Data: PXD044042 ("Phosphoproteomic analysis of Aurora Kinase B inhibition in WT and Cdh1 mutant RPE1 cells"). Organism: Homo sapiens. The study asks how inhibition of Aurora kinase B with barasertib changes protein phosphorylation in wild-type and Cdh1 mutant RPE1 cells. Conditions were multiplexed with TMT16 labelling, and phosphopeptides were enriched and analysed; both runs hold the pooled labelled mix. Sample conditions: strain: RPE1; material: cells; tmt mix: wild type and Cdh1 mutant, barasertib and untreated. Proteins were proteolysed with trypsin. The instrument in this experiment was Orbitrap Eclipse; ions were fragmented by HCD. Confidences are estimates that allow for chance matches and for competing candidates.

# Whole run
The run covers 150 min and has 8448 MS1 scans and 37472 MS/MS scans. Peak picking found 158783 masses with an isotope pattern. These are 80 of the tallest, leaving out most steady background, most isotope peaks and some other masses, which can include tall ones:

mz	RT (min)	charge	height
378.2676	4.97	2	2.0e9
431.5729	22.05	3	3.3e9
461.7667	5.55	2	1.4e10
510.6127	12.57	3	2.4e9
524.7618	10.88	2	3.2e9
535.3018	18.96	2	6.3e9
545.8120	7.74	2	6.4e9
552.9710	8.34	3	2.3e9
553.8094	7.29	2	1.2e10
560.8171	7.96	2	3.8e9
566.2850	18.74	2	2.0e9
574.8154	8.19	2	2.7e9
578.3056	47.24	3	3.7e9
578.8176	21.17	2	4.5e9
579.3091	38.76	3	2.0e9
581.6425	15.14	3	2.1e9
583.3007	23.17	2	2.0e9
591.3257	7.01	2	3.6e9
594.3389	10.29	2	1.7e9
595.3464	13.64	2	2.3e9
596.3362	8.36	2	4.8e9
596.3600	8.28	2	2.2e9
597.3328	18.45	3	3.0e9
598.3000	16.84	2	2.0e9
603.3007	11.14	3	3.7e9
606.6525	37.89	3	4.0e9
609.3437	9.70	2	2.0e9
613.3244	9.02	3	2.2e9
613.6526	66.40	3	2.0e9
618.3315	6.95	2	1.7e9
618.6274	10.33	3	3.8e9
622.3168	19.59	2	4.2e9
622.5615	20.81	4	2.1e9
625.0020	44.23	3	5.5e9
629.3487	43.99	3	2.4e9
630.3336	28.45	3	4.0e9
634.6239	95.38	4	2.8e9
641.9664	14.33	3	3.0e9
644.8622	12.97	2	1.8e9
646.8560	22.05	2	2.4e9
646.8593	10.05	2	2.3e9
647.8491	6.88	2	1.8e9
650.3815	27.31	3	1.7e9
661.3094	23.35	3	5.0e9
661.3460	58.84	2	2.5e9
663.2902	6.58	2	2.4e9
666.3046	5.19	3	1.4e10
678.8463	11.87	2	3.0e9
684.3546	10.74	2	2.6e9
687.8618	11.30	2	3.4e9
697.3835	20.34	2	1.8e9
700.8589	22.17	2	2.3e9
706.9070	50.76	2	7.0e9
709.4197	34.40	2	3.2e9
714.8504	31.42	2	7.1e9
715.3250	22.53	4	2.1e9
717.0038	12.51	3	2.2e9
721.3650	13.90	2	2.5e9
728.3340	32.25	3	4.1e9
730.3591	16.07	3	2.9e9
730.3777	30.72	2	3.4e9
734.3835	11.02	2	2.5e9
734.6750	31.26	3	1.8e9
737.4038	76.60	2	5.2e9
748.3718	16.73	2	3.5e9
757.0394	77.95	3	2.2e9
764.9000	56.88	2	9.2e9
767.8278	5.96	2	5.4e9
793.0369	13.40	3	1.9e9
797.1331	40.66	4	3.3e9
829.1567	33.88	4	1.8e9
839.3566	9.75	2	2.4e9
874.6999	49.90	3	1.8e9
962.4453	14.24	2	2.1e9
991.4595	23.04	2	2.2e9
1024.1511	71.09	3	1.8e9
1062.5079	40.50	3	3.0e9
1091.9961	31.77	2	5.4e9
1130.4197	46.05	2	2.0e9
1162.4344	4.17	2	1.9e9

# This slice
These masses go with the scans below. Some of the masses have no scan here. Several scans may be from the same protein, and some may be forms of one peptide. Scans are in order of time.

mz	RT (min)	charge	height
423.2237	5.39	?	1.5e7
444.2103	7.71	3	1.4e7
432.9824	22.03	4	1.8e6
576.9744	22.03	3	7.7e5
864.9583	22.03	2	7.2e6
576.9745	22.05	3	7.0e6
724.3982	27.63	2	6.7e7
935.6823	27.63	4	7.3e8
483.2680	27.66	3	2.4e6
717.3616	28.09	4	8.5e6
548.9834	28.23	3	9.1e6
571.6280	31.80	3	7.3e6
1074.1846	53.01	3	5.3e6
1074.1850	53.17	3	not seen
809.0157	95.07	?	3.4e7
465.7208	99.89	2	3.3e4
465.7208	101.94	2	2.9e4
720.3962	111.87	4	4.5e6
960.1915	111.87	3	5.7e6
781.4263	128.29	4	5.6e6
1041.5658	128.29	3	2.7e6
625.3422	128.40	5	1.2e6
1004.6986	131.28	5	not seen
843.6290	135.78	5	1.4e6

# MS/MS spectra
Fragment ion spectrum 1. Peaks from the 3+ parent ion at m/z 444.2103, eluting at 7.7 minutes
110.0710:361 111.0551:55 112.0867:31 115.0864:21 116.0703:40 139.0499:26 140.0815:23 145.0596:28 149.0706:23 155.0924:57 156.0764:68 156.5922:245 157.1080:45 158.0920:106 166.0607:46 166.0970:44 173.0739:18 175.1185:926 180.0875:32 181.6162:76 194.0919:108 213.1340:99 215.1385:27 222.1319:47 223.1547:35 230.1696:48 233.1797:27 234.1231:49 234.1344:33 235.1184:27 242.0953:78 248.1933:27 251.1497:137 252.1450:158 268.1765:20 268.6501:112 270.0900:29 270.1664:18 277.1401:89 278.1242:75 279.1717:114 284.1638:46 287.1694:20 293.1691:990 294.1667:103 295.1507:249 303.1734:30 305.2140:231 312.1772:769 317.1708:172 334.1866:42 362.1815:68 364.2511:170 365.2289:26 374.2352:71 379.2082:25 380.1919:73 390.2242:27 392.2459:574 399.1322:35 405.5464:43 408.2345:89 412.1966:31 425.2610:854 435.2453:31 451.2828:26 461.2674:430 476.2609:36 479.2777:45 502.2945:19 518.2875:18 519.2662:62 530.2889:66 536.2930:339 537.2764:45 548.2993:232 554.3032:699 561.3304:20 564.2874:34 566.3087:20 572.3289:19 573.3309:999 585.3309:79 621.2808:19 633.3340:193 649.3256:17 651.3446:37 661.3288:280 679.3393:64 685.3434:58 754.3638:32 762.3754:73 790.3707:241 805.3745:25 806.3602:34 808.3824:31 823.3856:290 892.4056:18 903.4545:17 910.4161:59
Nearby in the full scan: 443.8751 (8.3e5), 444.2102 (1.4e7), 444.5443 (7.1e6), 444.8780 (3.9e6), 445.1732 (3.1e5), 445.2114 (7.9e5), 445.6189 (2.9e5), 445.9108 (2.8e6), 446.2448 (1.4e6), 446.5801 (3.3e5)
ID: [+304.2071]-SSS[+79.9663]MELHR, probability 0.95; [+304.2071]-SS[+79.9663]SMELHR, probability 0.05
Same sequence; the site is what is uncertain.
Interpreted peaks for the leading candidate:
ion	m/z
y1	175.1185
y3	425.2610
y2	312.1772
y4	554.3032
b1	392.2459
b2-H2O	461.2674
imm. H	110.0710
y4-H2O	536.2930
y2-NH3	295.1507
y2²⁺	156.5922
b3-H3PO4	548.2993
tag ion	305.2140
a1	364.2511
LH internal	251.1497
y4-H2O²⁺	268.6501
y1-NH3	158.0920
y2-H2O	294.1667
y3²⁺	213.1340
y3-NH3	408.2345
ELH internal	380.1919
ELH-H2O internal	362.1815
b4-H3PO4	679.3393
y5	685.3434
y4-NH3	537.2764
y1-H2O	157.1080
b2	479.2777
LH-CO internal	223.1547
y6-H3PO4	754.3638
b5-H3PO4	808.3824
imm. R-NH3	112.0867
a2	451.2828

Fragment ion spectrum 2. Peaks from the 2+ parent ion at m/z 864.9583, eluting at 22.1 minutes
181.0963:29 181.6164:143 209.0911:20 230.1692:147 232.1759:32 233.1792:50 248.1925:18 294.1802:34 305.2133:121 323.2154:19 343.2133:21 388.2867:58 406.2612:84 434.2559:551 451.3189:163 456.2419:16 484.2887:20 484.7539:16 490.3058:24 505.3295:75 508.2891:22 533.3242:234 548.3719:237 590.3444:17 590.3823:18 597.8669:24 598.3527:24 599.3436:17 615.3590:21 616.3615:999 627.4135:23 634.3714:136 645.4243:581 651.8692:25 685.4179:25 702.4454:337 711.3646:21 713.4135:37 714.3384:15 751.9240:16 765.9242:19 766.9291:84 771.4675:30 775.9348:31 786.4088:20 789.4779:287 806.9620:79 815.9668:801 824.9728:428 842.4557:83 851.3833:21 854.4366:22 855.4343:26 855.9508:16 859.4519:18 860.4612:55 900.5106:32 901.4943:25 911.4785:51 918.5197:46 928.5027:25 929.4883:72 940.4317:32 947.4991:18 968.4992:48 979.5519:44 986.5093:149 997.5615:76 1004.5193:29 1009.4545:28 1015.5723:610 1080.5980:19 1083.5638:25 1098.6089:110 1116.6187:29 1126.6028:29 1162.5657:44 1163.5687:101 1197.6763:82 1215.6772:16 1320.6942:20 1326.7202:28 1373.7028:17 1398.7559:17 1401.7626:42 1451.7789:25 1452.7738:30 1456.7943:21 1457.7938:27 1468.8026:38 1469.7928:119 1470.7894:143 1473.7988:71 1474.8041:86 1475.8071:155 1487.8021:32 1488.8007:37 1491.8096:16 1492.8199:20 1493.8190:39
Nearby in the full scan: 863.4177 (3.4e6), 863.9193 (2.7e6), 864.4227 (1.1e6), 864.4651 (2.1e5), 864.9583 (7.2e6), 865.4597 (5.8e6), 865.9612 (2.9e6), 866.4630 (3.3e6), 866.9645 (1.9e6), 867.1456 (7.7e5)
ID: [+304.2071]-EVT[+79.9663]PESGPPK[+304.2071], probability 0.99
Interpreted peaks:
ion	m/z
b3-H3PO4	616.3615
precursor-H3PO4²⁺	815.9668
y7	1015.5723
y3	645.4243
b1	434.2559
y4	702.4454
y5	789.4779
y2	548.3719
b2	533.3242
y1	451.3189
b7-H3PO4	986.5093
tag ion	305.2133
y8-H3PO4	1098.6089
a1	406.2612
b5-H3PO4	842.4557
y9-H3PO4	1197.6763
y7-H2O	997.5615
a2	505.3295
b6-H3PO4	929.4883
y6	918.5197
b4-H3PO4	713.4135
b5	940.4317
y6-H2O	900.5106
y5-H2O	771.4675
b6-H2O	1009.4545
y6-NH3	901.4943
y4-NH3	685.4179
b8-H3PO4	1083.5638
y3-H2O	627.4135
y7²⁺	508.2891
y9-H3PO4²⁺	599.3436
precursor-H2O²⁺	855.9508
b3	714.3384

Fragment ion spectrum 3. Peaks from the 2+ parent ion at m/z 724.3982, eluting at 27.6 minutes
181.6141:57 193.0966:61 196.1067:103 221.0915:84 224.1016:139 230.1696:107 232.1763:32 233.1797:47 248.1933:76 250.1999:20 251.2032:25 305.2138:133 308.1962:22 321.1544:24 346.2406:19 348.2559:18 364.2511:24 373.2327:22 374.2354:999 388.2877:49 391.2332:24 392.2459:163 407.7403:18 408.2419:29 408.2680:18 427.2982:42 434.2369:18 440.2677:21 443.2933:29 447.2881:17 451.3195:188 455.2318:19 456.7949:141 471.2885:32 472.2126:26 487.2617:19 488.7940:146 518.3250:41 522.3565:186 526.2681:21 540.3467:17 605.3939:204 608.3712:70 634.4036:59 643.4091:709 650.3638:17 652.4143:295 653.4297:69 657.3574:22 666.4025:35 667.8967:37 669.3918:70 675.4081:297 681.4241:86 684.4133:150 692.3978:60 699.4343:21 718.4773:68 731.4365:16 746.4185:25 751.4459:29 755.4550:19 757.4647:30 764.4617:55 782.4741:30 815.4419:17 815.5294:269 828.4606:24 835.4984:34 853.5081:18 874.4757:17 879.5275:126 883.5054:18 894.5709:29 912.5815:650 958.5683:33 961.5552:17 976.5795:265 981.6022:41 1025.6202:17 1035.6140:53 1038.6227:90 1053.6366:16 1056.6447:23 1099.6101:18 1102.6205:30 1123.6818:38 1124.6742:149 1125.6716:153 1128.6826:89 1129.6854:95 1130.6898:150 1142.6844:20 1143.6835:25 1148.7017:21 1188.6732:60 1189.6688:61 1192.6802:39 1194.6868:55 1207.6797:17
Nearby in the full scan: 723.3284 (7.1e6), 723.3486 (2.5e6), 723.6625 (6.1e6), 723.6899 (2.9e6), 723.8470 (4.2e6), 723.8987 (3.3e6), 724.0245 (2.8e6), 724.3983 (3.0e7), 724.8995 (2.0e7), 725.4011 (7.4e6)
ID: [+304.2071]-S[+79.9663]PPLM[+15.9949]AK[+304.2071], probability 0.99
Interpreted peaks:
ion	m/z
y6-CH4SO	912.5815
precursor-H3PO4²⁺	675.4081
y5-CH4SO	815.5294
y6	976.5795
y3-CH4SO	605.3939
y1	451.3195
y2	522.3565
y6²⁺	488.7940
y6-CH4SO²⁺	456.7949
tag ion	305.2138
y5	879.5275
b4-H3PO4	681.4241
y3	669.3918
y4-CH4SO	718.4773
precursor-CH4SO²⁺	692.3978
y4-H2O	764.4617
b2-H3PO4	471.2885
y4	782.4741
b1	472.2126
b5-H3PO4	828.4606
y5²⁺	440.2677
y5-CH4SO²⁺	408.2680

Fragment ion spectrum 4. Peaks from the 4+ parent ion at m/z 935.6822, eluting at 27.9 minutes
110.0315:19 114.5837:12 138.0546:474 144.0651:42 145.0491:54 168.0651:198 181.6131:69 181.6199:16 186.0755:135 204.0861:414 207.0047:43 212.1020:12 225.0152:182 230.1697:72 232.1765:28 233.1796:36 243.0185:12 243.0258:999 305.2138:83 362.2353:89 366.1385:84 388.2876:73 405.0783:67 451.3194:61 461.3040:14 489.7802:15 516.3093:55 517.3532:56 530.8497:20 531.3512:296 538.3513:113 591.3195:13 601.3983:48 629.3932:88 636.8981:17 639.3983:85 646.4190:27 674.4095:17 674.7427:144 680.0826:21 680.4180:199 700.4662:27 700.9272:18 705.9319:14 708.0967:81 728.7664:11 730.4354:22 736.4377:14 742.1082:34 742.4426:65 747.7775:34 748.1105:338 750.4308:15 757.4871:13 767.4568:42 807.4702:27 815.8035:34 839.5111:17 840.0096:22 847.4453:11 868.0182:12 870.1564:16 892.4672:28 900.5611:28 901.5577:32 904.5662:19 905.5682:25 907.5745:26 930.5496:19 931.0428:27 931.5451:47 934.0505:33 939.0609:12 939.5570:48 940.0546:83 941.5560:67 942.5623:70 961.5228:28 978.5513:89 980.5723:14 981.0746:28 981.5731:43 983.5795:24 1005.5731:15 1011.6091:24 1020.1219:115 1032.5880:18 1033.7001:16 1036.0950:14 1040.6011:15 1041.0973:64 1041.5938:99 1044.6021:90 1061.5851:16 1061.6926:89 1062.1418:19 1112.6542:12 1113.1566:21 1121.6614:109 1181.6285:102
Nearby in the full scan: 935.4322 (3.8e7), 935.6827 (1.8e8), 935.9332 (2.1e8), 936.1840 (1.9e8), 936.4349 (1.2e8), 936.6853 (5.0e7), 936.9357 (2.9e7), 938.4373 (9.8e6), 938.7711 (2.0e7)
ID: not identified

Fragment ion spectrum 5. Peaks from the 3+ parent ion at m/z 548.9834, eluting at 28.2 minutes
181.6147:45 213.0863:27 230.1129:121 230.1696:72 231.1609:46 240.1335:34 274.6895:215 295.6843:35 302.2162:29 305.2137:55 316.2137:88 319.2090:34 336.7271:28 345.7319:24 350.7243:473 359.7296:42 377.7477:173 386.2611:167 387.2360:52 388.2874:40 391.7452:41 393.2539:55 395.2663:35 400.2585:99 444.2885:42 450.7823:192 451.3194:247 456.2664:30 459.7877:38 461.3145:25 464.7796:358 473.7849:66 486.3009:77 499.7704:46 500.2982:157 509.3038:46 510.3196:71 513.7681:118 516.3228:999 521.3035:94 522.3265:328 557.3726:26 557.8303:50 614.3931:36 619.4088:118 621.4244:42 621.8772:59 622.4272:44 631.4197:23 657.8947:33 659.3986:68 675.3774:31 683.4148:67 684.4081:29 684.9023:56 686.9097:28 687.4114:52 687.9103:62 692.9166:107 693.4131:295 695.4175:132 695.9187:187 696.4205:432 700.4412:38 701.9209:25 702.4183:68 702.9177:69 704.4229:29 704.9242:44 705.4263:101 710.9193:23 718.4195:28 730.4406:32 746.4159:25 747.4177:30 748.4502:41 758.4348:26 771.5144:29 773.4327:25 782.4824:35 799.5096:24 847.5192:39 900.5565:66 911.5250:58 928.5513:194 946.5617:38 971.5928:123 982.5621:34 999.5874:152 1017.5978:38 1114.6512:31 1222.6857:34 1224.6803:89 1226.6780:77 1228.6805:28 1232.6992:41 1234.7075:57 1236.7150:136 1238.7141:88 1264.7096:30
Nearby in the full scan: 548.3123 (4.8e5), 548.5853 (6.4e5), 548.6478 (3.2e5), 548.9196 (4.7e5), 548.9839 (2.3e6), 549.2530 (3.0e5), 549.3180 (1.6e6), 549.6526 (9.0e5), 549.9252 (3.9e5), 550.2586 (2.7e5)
ID: [+304.2071]-RLGS[+79.9663]VEAPK[+304.2071], probability 0.99
Interpreted peaks:
ion	m/z
precursor-H3PO4³⁺	516.3228
b4-H3PO4²⁺	350.7243
b6-H3PO4²⁺	464.7796
y1	451.3194
y2²⁺	274.6895
b6-H3PO4	928.5513
b7-H3PO4²⁺	500.2982
b7-H3PO4	999.5874
y3	619.4088
b6²⁺	513.7681
b5-H3PO4²⁺	400.2585
b3²⁺	316.2137
tag ion	305.2137
b1²⁺	231.1609
y4	748.4502
y5	847.5192
b4-H3PO4	700.4412
b3-NH3	614.3931
y4-H2O	730.4406
b2-NH3	557.3726
b1	461.3145
b5-H3PO4	799.5096
b3	631.4197

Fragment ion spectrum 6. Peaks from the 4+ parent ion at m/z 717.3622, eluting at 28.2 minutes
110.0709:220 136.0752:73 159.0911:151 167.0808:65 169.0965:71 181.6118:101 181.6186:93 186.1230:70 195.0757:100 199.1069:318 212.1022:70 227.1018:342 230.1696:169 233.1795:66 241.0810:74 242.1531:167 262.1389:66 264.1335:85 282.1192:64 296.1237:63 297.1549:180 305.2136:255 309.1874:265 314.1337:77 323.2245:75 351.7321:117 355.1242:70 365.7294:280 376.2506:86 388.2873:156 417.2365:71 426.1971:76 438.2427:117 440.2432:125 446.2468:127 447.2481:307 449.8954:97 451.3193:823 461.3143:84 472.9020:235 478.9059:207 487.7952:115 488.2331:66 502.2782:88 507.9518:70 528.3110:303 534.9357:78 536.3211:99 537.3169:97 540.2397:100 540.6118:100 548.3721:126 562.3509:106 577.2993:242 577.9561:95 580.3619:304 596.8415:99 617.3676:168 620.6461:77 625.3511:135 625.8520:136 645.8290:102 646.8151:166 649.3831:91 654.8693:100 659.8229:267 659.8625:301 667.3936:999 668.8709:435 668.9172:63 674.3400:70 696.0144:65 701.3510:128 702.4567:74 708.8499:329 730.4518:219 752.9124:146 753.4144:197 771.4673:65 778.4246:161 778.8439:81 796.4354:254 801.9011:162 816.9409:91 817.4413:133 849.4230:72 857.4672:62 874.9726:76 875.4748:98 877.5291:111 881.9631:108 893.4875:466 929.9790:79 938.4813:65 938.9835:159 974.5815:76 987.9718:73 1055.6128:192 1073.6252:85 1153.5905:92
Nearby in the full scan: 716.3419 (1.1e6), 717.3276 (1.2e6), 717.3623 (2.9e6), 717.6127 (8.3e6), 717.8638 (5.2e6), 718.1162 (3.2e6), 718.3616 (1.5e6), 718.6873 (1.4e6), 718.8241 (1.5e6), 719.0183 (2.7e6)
ID: [+304.2071]-RSS[+79.9663]LPLDHGSPAQENPESEK[+304.2071], probability 0.75; [+304.2071]-RS[+79.9663]SLPLDHGSPAQENPESEK[+304.2071], probability 0.20
Same sequence; the site is what is uncertain.
Interpreted peaks for the leading candidate:
ion	m/z
y3	667.3936
y1	451.3193
y5	893.4875
b10-H3PO4²⁺	668.8709
PE internal	227.1018
b10-H2O²⁺	708.8499
PE-CO internal	199.1069
y5²⁺	447.2481
y2	580.3619
b7-H3PO4²⁺	528.3110
b4-H3PO4²⁺	365.7294
y9-NH3²⁺	659.8229
b3-H3PO4²⁺	309.1874
tag ion	305.2136
y4	796.4354
b7²⁺	577.2993
imm. H	110.0709
b4-H3PO4	730.4518
b10³⁺	478.9059
b12-H3PO4²⁺ 13C	753.4144
b7-H3PO4	1055.6128
PAQ internal	297.1549
b3-H3PO4	617.3676
b12²⁺	801.9011
y4-H2O	778.4246
b12-H3PO4²⁺	752.9124
b9-H3PO4²⁺ 13C	625.8520
b9-H3PO4²⁺	625.3511
b13-H3PO4²⁺ 13C	817.4413
y5-H2O²⁺	438.2427
y2-H2O	562.3509
b8²⁺	645.8290
PAQEN internal	540.2397
b8-H3PO4²⁺	596.8415
y5-H2O	875.4748
b9³⁺	449.8954
b7	1153.5905
y3-H2O	649.3831
b13-H3PO4²⁺	816.9409
b1	461.3143
b12³⁺	534.9357
PES internal	314.1337
PAQE internal	426.1971
PA internal	169.0965
NP internal	212.1022
b9²⁺	674.3400
b15-H3PO4²⁺	938.4813
HGS internal	282.1192
PES-H2O internal	296.1237

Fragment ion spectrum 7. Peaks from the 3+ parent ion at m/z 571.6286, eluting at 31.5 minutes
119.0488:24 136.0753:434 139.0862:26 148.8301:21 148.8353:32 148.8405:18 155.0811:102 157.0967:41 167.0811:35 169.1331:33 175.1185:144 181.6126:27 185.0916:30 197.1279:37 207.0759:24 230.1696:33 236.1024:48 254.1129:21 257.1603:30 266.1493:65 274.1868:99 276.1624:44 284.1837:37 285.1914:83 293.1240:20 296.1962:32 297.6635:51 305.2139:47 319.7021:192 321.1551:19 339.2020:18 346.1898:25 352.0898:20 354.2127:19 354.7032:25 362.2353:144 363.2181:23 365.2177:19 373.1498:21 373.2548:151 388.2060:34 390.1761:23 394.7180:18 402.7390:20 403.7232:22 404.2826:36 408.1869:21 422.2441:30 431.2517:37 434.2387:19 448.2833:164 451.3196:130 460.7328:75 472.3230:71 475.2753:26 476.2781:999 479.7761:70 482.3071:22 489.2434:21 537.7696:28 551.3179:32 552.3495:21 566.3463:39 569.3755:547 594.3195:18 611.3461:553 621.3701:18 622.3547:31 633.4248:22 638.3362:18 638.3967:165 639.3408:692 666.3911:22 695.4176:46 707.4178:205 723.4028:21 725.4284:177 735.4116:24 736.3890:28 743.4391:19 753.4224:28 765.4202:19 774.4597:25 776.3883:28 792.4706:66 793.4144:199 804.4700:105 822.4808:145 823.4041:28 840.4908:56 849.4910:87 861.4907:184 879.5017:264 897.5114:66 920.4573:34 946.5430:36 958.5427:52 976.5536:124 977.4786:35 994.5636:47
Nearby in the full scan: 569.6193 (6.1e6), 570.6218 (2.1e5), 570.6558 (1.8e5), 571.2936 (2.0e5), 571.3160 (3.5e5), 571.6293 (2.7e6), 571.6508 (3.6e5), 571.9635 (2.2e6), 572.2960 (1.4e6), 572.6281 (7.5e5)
ID: [+304.2071]-GNYPGPSS[+79.9663]PVVVR, probability 0.99
Interpreted peaks:
ion	m/z
b2	476.2781
b3	639.3408
a3	611.3461
y5	569.3755
imm. Y	136.0753
y9-H3PO4	879.5017
b5	793.4144
y6-H3PO4²⁺	319.7021
y7-H3PO4	725.4284
y6-H3PO4	638.3967
a2	448.2833
y3	373.2548
y8-H3PO4	822.4808
b1	362.2353
y1	175.1185
y10-H3PO4	976.5536
PG internal	155.0811
y2	274.1868
y5²⁺	285.1914
y8²⁺	460.7328
y4	472.3230
tag ion	305.2139
PS-CO internal	157.0967
PV internal	197.1279
PS-H2O internal	167.0811
y9	977.4786
y8	920.4573
PV-CO internal	169.1331
PVV internal	296.1962
PS internal	185.0916
y2-NH3	257.1603
y10²⁺	537.7696
y7	823.4041
b5-NH3	776.3883
b4	736.3890
y7-H3PO4²⁺	363.2181
y9²⁺	489.2434
y5-NH3	552.3495
PSS[+79.9663] internal	352.0898
a5	765.4202

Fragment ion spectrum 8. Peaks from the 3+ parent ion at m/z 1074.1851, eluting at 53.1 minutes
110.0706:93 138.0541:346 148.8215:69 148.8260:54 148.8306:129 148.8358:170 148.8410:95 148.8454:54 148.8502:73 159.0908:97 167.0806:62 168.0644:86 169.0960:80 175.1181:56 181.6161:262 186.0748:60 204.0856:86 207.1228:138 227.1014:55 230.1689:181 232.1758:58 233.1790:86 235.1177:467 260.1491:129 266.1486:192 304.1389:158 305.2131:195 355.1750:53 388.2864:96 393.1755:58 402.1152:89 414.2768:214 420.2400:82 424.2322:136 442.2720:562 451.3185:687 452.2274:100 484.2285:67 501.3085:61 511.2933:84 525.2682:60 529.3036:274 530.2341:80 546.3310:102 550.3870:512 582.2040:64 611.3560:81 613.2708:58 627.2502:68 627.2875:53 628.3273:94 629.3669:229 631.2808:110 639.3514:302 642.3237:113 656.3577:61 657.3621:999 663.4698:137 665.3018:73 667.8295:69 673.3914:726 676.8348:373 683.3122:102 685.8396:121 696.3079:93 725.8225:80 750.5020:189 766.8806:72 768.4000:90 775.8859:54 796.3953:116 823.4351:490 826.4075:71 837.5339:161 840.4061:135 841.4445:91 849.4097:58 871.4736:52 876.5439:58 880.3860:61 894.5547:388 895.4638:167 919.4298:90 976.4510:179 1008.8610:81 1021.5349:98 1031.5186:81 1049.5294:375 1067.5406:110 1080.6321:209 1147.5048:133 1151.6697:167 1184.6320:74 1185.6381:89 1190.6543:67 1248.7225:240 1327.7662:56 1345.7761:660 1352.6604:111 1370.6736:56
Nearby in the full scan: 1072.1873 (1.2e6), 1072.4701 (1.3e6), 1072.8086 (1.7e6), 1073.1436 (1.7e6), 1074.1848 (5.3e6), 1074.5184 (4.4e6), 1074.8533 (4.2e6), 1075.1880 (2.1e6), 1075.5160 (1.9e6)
ID: [+304.2071]-HSQPS[+79.9663]PEPHS[+79.9663]PTEPPAWGSSIVK[+304.2071], probability 0.70; [+304.2071]-HSQPS[+79.9663]PEPHSPT[+79.9663]EPPAWGSSIVK[+304.2071], probability 0.25
Same sequence; the site is what is uncertain.
Interpreted peaks for the leading candidate:
ion	m/z
b3	657.3621
y10²⁺	673.3914
y1	451.3185
y10	1345.7761
b1	442.2720
y2	550.3870
b5-H3PO4	823.4351
PH internal	235.1177
y6	894.5547
b7-H3PO4	1049.5294
b3-H2O	639.3514
b2	529.3036
y9	1248.7225
a3	629.3669
a1	414.2768
y7	1080.6321
tag ion	305.2131
PPA internal	266.1486
y4	750.5020
y8	1151.6697
y5	837.5339
PH-CO internal	207.1228
y3	663.4698
b7	1147.5048
b9-H3PO4²⁺	642.3237
PPAW internal	452.2274
imm. W	159.0908
imm. H	110.0706
PHS[+79.9663] internal	402.1152
b2-H2O	511.2933
PA internal	169.0960
b10-H3PO4²⁺	725.8225
a2	501.3085
b7-H3PO4²⁺	525.2682
y6-H2O	876.5439
y10-H2O	1327.7662
PE internal	227.1014
PAW internal	355.1750
y14-H3PO4²⁺	871.4736

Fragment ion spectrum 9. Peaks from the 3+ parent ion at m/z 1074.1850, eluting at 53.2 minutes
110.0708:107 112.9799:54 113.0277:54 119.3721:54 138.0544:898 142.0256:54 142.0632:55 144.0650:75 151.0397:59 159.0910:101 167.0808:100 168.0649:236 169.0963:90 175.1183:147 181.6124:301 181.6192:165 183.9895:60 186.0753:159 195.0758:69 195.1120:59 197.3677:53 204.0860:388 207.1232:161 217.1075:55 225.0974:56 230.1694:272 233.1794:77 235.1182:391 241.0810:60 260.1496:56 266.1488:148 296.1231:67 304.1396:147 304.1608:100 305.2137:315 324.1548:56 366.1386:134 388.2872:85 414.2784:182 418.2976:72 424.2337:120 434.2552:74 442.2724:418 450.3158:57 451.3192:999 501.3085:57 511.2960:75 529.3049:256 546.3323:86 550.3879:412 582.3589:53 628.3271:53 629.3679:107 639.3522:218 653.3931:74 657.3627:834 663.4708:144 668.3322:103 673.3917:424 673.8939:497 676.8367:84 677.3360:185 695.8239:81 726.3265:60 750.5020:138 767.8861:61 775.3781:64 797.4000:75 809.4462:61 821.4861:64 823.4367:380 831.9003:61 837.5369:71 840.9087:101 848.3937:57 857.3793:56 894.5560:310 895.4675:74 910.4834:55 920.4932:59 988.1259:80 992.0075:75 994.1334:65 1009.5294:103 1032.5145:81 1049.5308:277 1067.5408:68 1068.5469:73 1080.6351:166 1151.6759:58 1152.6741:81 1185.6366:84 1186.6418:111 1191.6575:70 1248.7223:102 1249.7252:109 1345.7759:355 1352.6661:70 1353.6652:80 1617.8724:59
ID: [+304.2071]-HSQPS[+79.9663]PEPHS[+79.9663]PTEPPAWGSSIVK[+304.2071], probability 0.75; [+304.2071]-HSQPSPEPHS[+79.9663]PT[+79.9663]EPPAWGSSIVK[+304.2071], probability 0.20
Same sequence; the site is what is uncertain.
Interpreted peaks for the leading candidate:
ion	m/z
y1	451.3192
b3	657.3627
y10²⁺ 13C	673.8939
y10²⁺	673.3917
b1	442.2724
y2	550.3879
PH internal	235.1182
b5-H3PO4	823.4367
y10	1345.7759
tag ion	305.2137
y6	894.5560
b7-H3PO4	1049.5308
b2	529.3049
b3-H2O	639.3522
a1	414.2784
y7	1080.6351
PH-CO internal	207.1232
PPA internal	266.1488
y3	663.4708
y4	750.5020
y9 13C	1249.7252
imm. H	110.0708
a3	629.3679
y9	1248.7223
imm. W	159.0910
PA internal	169.0963
y8 13C	1152.6741
b2-H2O	511.2960
y5	837.5369
PP internal	195.1120
b6-H3PO4	920.4932
y8	1151.6759
a2	501.3085
PEP internal	324.1548

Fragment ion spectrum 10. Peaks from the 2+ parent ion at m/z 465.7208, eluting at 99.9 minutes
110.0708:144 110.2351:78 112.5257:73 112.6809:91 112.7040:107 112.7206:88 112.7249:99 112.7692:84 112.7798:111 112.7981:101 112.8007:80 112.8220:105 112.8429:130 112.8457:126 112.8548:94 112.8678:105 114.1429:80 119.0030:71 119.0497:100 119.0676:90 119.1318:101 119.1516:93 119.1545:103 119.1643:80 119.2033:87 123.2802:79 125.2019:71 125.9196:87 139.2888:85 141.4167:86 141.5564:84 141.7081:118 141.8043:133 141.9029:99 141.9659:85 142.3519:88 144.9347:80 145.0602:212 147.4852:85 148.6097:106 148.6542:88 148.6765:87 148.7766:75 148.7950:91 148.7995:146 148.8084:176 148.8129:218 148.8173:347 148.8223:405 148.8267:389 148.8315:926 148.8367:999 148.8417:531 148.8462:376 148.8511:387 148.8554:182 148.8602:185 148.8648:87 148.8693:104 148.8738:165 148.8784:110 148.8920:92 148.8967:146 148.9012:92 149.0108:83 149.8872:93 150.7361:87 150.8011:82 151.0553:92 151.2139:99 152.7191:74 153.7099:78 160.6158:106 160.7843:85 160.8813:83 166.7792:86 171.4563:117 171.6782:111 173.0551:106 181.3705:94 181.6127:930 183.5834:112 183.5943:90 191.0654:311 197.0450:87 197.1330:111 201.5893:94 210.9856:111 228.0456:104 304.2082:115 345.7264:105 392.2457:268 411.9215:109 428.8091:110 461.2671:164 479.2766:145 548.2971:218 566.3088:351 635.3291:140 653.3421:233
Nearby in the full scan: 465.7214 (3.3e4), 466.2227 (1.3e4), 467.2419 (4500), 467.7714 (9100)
ID: [+304.2071]-SSSSSGD, probability 0.40; something unlisted, probability 0.60
Interpreted peaks:
ion	m/z
b3	566.3088
y2	191.0654
b1	392.2457
b4	653.3421
b3-H2O	548.2971
b2-H2O	461.2671
b2	479.2766
b4-H2O	635.3291
y2-H2O	173.0551

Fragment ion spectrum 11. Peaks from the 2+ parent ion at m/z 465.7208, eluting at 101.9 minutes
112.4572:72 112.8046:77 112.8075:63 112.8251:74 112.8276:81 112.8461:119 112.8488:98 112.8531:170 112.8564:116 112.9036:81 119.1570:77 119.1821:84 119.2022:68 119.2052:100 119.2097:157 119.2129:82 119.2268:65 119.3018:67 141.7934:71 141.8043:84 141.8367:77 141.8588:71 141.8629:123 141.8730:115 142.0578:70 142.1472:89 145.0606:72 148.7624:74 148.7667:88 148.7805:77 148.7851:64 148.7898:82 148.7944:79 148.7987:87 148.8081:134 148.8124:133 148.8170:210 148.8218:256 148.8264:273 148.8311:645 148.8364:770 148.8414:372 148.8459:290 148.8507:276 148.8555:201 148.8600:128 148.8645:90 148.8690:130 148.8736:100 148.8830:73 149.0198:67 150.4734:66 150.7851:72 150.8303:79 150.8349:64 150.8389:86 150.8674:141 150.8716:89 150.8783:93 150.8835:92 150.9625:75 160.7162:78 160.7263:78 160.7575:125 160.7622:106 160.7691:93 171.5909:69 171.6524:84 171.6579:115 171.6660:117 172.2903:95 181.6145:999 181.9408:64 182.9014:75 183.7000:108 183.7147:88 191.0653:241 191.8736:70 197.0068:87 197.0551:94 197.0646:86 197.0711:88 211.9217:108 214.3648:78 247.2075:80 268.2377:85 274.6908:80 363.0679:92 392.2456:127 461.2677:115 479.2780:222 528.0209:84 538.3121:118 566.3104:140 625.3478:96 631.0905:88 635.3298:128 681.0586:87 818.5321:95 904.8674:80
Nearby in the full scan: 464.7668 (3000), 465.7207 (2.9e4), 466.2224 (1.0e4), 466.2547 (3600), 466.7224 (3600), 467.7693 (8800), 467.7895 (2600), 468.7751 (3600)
ID: no peptide assigned

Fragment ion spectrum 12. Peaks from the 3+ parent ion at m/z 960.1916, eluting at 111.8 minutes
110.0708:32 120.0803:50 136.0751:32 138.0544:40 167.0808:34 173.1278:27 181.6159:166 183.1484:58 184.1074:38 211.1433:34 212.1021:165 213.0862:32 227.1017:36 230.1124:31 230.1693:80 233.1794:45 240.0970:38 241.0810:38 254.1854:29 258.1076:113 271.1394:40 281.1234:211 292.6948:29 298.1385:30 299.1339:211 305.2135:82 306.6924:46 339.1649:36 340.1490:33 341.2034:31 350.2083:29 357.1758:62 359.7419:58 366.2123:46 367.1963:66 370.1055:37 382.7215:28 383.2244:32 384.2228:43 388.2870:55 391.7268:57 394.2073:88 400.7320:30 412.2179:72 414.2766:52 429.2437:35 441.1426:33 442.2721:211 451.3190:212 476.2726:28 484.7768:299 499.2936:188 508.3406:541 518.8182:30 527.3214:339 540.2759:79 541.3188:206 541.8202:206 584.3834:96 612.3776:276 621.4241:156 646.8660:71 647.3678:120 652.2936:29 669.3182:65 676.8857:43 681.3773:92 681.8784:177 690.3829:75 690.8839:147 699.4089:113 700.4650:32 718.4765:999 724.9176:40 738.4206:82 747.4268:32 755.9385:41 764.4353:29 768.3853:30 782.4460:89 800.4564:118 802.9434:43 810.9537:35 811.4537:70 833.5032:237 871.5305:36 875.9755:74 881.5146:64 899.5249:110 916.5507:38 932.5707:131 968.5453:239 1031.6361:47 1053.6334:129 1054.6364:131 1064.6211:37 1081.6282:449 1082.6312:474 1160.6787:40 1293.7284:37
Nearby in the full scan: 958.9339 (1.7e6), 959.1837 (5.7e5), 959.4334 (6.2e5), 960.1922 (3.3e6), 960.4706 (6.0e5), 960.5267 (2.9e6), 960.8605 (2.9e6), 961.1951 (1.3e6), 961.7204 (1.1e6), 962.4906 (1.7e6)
ID: [+304.2071]-HGISTVS[+79.9663]LPNSLQEVVDPLGK[+304.2071], probability 0.99
Interpreted peaks:
ion	m/z
y4	718.4765
y2	508.3406
b8-H3PO4 13C	1082.6312
b8-H3PO4	1081.6282
b7-H3PO4²⁺	484.7768
b3	612.3776
b7-H3PO4	968.5453
y5	833.5032
y1	451.3190
PNS-H2O internal	281.1234
PNS internal	299.1339
b1	442.2721
b8-H3PO4²⁺ 13C	541.8202
b8-H3PO4²⁺	541.3188
b2	499.2936
PN internal	212.1021
y3	621.4241
y6	932.5707
b5	800.4564
b4	699.4089
QE internal	258.1076
b6	899.5249
a3	584.3834
b5-H2O	782.4460
tag ion	305.2135
PNSLQ internal	540.2759
b11-H3PO4²⁺	690.3829
LPNS internal	412.2179
b10-H3PO4²⁺	646.8660
PNSLQE internal	669.3182
b6-H2O	881.5146
QEV internal	357.1758
y4²⁺	359.7419
LP-CO internal	183.1484
b5-H2O²⁺	391.7268
a1	414.2766
y7	1031.6361
b3²⁺	306.6924
y8	1160.6787
PN-CO internal	184.1074
QE-H2O internal	240.0970
QEV-H2O internal	339.1649
a6	871.5305
b13-H3PO4²⁺	810.9537
LP internal	211.1433
imm. H	110.0708
y4-H2O	700.4650
DP internal	213.0862
b4-H2O²⁺	341.2034
QE-CO internal	230.1124
b5²⁺	400.7320
b4²⁺	350.2083

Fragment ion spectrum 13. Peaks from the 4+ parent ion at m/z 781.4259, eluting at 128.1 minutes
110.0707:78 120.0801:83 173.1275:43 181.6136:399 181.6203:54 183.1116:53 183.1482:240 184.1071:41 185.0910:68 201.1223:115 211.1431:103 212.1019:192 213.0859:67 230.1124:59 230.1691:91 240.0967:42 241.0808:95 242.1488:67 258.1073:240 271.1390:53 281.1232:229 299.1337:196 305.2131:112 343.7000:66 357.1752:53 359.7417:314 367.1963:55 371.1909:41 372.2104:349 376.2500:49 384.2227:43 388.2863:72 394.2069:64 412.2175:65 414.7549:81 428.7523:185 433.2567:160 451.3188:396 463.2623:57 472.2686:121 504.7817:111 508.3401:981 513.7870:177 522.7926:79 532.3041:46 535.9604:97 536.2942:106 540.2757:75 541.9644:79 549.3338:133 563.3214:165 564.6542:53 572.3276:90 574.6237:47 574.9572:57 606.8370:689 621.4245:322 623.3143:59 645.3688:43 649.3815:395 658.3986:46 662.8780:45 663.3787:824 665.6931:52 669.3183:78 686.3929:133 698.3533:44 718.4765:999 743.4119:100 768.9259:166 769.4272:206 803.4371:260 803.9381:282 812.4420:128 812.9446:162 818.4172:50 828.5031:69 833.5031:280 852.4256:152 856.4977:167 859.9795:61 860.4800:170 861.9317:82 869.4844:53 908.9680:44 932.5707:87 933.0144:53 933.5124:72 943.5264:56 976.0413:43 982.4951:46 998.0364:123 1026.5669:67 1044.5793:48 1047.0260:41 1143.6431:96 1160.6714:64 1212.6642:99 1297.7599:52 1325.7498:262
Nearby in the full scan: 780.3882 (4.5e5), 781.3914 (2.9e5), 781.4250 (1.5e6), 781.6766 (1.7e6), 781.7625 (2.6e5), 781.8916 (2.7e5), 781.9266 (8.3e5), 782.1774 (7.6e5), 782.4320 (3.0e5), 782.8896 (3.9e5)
Relative to scan 12, this peptide measures about 244.12 Da heavier. Shared peaks include scan 12's y1, y2, y3, y4, y4²⁺, y5, y6 and y8. Shifted by that mass, divided by the ion's charge: that scan's b1 to 686.3929 (b3 here), b2 to 743.4119 (b4 here), b3 to 856.4977 (b5 here), b3²⁺ to 428.7523 (b5²⁺ here), b4 to 943.5264 (b6 here).
ID: [+304.2071]-PFHGISTVS[+79.9663]LPNSLQEVVDPLGK[+304.2071], probability 0.95
Interpreted peaks:
ion	m/z
y4	718.4765
y2	508.3401
b10-H3PO4²⁺	663.3787
b9-H3PO4²⁺	606.8370
y1	451.3188
b4²⁺	372.2104
y3	621.4245
y4²⁺	359.7417
y5	833.5031
b10-H3PO4	1325.7498
LP-CO internal	183.1482
QE internal	258.1073
PNS-H2O internal	281.1232
b12-H3PO4²⁺ 13C	769.4272
PNS internal	299.1337
PN internal	212.1019
b5²⁺	428.7523
b7-H2O²⁺	513.7870
b5	856.4977
b12-H3PO4²⁺	768.9259
b8-H2O²⁺	563.3214
b13-H3PO4²⁺ 13C	812.9446
b13-H2O²⁺	852.4256
b2	549.3338
b3	686.3929
b13-H3PO4²⁺	812.4420
b6²⁺	472.2686
IS internal	201.1223
tag ion	305.2131
LP internal	211.1431
b4	743.4119
b9-H3PO4	1212.6642
b8	1143.6431
b8²⁺	572.3276
y6	932.5707
imm. F	120.0801
b7²⁺	522.7926
imm. H	110.0707
PNSLQE internal	669.3183
PNSLQ internal	540.2757
b15-H3PO4²⁺ 13C	933.5124
a5	828.5031
DP-CO internal	185.0910
b7-H2O	1026.5669
LQ internal	242.1488
DP internal	213.0859
b3²⁺	343.7000
LPNS internal	412.2175
y8	1160.6714
QE-CO internal	230.1124
b6-H2O²⁺	463.2623
b6	943.5264
QEV internal	357.1752
b15-H3PO4²⁺	933.0144
IS-H2O internal	183.1116
b7	1044.5793
a3	658.3986
b14-H2O²⁺	908.9680
IS-CO internal	173.1275
QE-H2O internal	240.0967
LQE internal	371.1909
PN-CO internal	184.1071

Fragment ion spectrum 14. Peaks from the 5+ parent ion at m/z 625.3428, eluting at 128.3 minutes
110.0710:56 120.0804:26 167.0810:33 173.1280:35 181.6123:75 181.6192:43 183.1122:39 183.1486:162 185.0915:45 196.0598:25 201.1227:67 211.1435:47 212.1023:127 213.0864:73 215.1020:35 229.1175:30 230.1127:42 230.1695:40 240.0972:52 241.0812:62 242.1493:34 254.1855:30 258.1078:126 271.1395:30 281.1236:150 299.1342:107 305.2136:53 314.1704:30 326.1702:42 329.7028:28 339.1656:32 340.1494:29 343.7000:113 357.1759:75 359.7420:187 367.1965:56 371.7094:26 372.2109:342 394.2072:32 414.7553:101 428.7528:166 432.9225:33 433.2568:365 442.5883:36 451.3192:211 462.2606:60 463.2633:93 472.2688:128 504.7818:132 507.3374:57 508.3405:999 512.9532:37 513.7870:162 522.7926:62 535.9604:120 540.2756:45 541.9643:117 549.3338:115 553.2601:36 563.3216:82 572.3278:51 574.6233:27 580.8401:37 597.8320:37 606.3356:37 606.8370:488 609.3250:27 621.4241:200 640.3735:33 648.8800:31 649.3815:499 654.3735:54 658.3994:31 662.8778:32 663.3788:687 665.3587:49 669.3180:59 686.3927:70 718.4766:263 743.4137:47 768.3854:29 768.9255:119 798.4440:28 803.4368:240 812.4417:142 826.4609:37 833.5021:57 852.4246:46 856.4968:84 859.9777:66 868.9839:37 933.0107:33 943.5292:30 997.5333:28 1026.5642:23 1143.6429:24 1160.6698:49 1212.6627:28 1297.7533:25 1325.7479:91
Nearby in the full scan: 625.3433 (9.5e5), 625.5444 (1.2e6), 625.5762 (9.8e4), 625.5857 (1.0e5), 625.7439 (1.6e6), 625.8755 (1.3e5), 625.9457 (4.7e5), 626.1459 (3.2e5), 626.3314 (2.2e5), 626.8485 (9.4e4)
Same neutral mass as scan 13, at another charge and at about the same time. Recurring here: that scan's b8, b8²⁺, y1, y2, y3, y4, y4²⁺ and y5.
ID: [+304.2071]-PFHGISTVS[+79.9663]LPNSLQEVVDPLGK[+304.2071], probability 0.90; [+304.2071]-PFHGIST[+79.9663]VSLPNSLQEVVDPLGK[+304.2071], probability 0.10
Same sequence; the site is what is uncertain.
Interpreted peaks for the leading candidate:
ion	m/z
y2	508.3405
b10-H3PO4²⁺	663.3788
b9-H3PO4²⁺	606.8370
b4²⁺	372.2109
y4	718.4766
y1	451.3192
y3	621.4241
y4²⁺	359.7420
b5²⁺	428.7528
b7-H2O²⁺	513.7870
LP-CO internal	183.1486
PNS-H2O internal	281.1236
b13-H3PO4²⁺	812.4417
b6²⁺	472.2688
PN internal	212.1023
QE internal	258.1078
b12-H3PO4²⁺	768.9255
b2	549.3338
b3²⁺	343.7000
PNS internal	299.1342
b6-H2O²⁺	463.2633
b10-H3PO4	1325.7479
b5	856.4968
b8-H2O²⁺	563.3216
QEV internal	357.1759
DP internal	213.0864
b3	686.3927
IS internal	201.1227
b7²⁺	522.7926
PNSLQE internal	669.3180
y5	833.5021
imm. H	110.0710
tag ion	305.2136
QE-H2O internal	240.0972
b8²⁺	572.3278
LP internal	211.1435
b4	743.4137
b13-H2O²⁺	852.4246
PNSLQ internal	540.2756
DP-CO internal	185.0915
DPL internal	326.1702
QE-CO internal	230.1127
IS-H2O internal	183.1122
b14-H3PO4²⁺	868.9839
y8²⁺	580.8401
VD internal	215.1020
IS-CO internal	173.1280
LQ internal	242.1493
b15-H3PO4²⁺	933.0107
QEV-H2O internal	339.1656
a3	658.3994
EV internal	229.1175
VVD internal	314.1704
b6	943.5292
b16-H3PO4²⁺	997.5333
b9-H3PO4	1212.6627
imm. F	120.0804
b8	1143.6429
b7-H2O	1026.5642

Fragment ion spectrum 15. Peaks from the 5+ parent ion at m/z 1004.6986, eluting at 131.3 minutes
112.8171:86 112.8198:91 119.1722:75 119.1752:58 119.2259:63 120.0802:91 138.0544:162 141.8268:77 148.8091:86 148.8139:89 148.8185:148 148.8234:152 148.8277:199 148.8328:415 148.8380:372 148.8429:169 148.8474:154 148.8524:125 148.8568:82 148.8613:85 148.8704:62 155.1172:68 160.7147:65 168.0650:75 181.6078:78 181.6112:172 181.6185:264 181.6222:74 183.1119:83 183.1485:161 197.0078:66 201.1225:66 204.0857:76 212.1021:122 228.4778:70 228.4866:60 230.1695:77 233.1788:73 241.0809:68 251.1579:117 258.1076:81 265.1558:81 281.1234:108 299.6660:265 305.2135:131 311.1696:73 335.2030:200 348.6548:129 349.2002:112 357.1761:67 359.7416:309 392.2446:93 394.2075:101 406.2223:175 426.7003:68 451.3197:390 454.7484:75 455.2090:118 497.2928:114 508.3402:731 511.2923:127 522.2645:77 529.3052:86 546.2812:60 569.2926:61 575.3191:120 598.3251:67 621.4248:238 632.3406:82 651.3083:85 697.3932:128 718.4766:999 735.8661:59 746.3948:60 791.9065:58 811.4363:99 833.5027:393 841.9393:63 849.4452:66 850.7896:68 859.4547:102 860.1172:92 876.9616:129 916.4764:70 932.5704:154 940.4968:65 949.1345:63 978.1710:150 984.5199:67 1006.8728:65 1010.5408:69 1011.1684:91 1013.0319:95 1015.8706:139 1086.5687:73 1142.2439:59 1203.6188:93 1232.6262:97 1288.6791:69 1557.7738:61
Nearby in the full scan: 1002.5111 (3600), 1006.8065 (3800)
ID: [+304.2071]-SHS[+79.9663]VGGPLQNIDFTQRPFHGIS[+79.9663]TVSLPNS[+79.9663]LQEVVDPLGK[+304.2071], probability 0.15; [+304.2071]-SHS[+79.9663]VGGPLQNIDFTQRPFHGIS[+79.9663]TVS[+79.9663]LPNSLQEVVDPLGK[+304.2071], probability 0.15; [+304.2071]-SHS[+79.9663]VGGPLQNIDFTQRPFHGISTVS[+79.9663]LPNS[+79.9663]LQEVVDPLGK[+304.2071], probability 0.15; [+304.2071]-SHS[+79.9663]VGGPLQNIDFTQRPFHGIST[+79.9663]VSLPNS[+79.9663]LQEVVDPLGK[+304.2071], probability 0.05; something unlisted, probability 0.50
Same sequence; the site is what is uncertain.
Interpreted peaks for the leading candidate:
ion	m/z
y4	718.4766
y2	508.3402
y5	833.5027
y1	451.3197
y4²⁺	359.7416
b3-H3PO4²⁺	299.6660
y3	621.4248
b6-H3PO4²⁺	406.2223
y6	932.5704
tag ion	305.2135
b3²⁺	348.6548
b4-H3PO4	697.3932
b2-H2O	511.2923
PN internal	212.1021
b9-H3PO4²⁺	575.3191
b6²⁺	455.2090
b4-H3PO4²⁺	349.2002
b6-H3PO4	811.4363
b1	392.2446
imm. F	120.0802
b2	529.3052
TV-H2O internal	183.1119
b10-H3PO4²⁺	632.3406
QE internal	258.1076
b2²⁺	265.1558
b7-H3PO4²⁺	454.7484
VGGP internal	311.1696
b5²⁺	426.7003
QEV internal	357.1761
b3-H3PO4	598.3251
TV internal	201.1225
y12²⁺	841.9393
b12-H3PO4²⁺	746.3948

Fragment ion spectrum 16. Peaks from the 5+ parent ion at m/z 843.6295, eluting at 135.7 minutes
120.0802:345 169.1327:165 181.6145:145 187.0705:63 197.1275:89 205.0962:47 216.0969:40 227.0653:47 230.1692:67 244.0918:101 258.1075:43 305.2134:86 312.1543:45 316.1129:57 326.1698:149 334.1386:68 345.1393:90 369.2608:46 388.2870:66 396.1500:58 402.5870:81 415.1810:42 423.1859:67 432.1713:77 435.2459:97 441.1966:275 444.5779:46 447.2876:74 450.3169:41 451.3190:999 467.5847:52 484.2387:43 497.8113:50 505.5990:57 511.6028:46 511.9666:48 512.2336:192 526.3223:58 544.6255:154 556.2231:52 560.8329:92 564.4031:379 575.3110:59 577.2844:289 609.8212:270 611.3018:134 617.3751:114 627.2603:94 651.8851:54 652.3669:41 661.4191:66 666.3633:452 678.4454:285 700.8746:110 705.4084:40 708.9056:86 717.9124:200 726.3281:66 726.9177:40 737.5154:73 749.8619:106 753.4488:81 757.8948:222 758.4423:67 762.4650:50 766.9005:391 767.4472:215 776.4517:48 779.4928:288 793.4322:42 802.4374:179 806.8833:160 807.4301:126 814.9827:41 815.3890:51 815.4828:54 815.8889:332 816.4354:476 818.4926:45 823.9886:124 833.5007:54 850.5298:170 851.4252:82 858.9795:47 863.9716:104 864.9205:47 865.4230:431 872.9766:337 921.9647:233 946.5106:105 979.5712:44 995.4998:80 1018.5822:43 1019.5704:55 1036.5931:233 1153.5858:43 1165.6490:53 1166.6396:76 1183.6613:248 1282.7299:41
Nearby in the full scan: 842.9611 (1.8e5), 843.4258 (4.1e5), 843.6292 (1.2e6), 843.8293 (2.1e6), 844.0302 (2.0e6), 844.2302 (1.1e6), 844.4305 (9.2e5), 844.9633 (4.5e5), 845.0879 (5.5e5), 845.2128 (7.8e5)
ID: [+304.2071]-K[+304.2071]SS[+79.9663]TGS[+79.9663]ISNVLFSTQDPVEDAVFGEATNLK[+304.2071], probability 0.55; [+304.2071]-K[+304.2071]S[+79.9663]STGS[+79.9663]ISNVLFSTQDPVEDAVFGEATNLK[+304.2071], probability 0.40
Same sequence; the site is what is uncertain.
Interpreted peaks for the leading candidate:
ion	m/z
y1	451.3190
b10-H3PO4²⁺	816.4354
b7-H3PO4²⁺	666.3633
b10²⁺	865.4230
b9-H3PO4²⁺	766.9005
y2	564.4031
imm. F	120.0802
b11-H3PO4²⁺	872.9766
b9²⁺	815.8889
y4	779.4928
y3	678.4454
DPVE internal	441.1966
b6-H3PO4²⁺	609.8212
y8	1183.6613
b11²⁺	921.9647
y7	1036.5931
PVEDA internal	512.2336
y5	850.5298
PV-CO internal	169.1327
b9-H2O²⁺	806.8833
PVE internal	326.1698
PVEDAV internal	611.3018
b8-H2O²⁺	749.8619
b12-H3PO4²⁺	946.5106
QD internal	244.0918
TQD internal	345.1393
PV internal	197.1275
tag ion	305.2134
b12²⁺	995.4998
STQD internal	432.1713
y8-NH3	1166.6396
b3-H3PO4²⁺	447.2876
b1	737.5154
FGE internal	334.1386
y3-NH3	661.4191
DA internal	187.0705
b5²⁺	575.3110
b5-H3PO4²⁺	526.3223
EDA internal	316.1129
y7-NH3	1019.5704
y5-NH3	833.5007
y8-H2O	1165.6490
b4-H3PO4²⁺	497.8113
y4-NH3	762.4650
FG internal	205.0962
b1²⁺	369.2608
DPV internal	312.1543
y6	979.5712
y7-H2O	1018.5822
GEA internal	258.1075
VEDA internal	415.1810
y9	1282.7299
TN internal	216.0969

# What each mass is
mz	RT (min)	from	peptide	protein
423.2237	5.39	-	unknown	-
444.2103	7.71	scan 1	[+304.2071]-SSS[+79.9663]MELHR (site uncertain)	DENND4C
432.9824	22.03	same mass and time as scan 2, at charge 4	[+304.2071]-EVT[+79.9663]PESGPPK[+304.2071]	NOP2
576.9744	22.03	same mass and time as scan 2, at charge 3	[+304.2071]-EVT[+79.9663]PESGPPK[+304.2071]	NOP2
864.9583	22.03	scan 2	[+304.2071]-EVT[+79.9663]PESGPPK[+304.2071]	NOP2
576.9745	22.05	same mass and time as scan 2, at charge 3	[+304.2071]-EVT[+79.9663]PESGPPK[+304.2071]	NOP2
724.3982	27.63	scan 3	[+304.2071]-S[+79.9663]PPLM[+15.9949]AK[+304.2071]	DENND4C
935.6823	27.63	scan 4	unknown	-
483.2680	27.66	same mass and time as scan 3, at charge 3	[+304.2071]-S[+79.9663]PPLM[+15.9949]AK[+304.2071]	DENND4C
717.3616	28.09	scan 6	[+304.2071]-RSS[+79.9663]LPLDHGSPAQENPESEK[+304.2071] (site uncertain)	DENND4C
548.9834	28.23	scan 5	[+304.2071]-RLGS[+79.9663]VEAPK[+304.2071]	NOP2
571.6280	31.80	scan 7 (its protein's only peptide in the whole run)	[+304.2071]-GNYPGPSS[+79.9663]PVVVR	MYO9A (rests on one peptide)
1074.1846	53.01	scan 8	[+304.2071]-HSQPS[+79.9663]PEPHS[+79.9663]PTEPPAWGSSIVK[+304.2071] (site uncertain)	DENND4C
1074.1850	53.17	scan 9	[+304.2071]-HSQPS[+79.9663]PEPHS[+79.9663]PTEPPAWGSSIVK[+304.2071] (site uncertain)	DENND4C
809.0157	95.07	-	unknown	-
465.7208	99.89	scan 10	[+304.2071]-SSSSSGD (only a guess)	DENND4C (or a close relative), if the peptide is right
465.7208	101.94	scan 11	unknown	-
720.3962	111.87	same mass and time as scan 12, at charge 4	[+304.2071]-HGISTVS[+79.9663]LPNSLQEVVDPLGK[+304.2071]	DENND4C
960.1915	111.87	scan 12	[+304.2071]-HGISTVS[+79.9663]LPNSLQEVVDPLGK[+304.2071]	DENND4C
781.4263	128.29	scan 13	[+304.2071]-PFHGISTVS[+79.9663]LPNSLQEVVDPLGK[+304.2071]	DENND4C
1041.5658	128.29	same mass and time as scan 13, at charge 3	[+304.2071]-PFHGISTVS[+79.9663]LPNSLQEVVDPLGK[+304.2071]	DENND4C
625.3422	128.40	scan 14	[+304.2071]-PFHGISTVS[+79.9663]LPNSLQEVVDPLGK[+304.2071] (site uncertain)	DENND4C
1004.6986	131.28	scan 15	[+304.2071]-SHS[+79.9663]VGGPLQNIDFTQRPFHGIS[+79.9663]TVSLPNS[+79.9663]LQEVVDPLGK[+304.2071] (only a guess)	DENND4C, if the peptide is right
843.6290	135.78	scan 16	[+304.2071]-K[+304.2071]SS[+79.9663]TGS[+79.9663]ISNVLFSTQDPVEDAVFGEATNLK[+304.2071] (site uncertain)	DENND4C

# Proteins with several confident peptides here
- Scans 1, 3, 6, 8, 9, 12, 13, 14 and 16: 7 peptides of DENN domain-containing protein 4C (DENND4C, Q5VZ89). These scans cover residues 741-747, 964-986, 998-1027, 1250-1257, 1276-1295 and 1654-1676 of its 1909 residues. Scans 10 and 15 may belong here too.
- Scans 2 and 5: 2 peptides of 28S rRNA (cytosine(4447)-C(5))-methyltransferase (NOP2, P46087). These scans cover residues 55-63 and 193-202 of its 812 residues.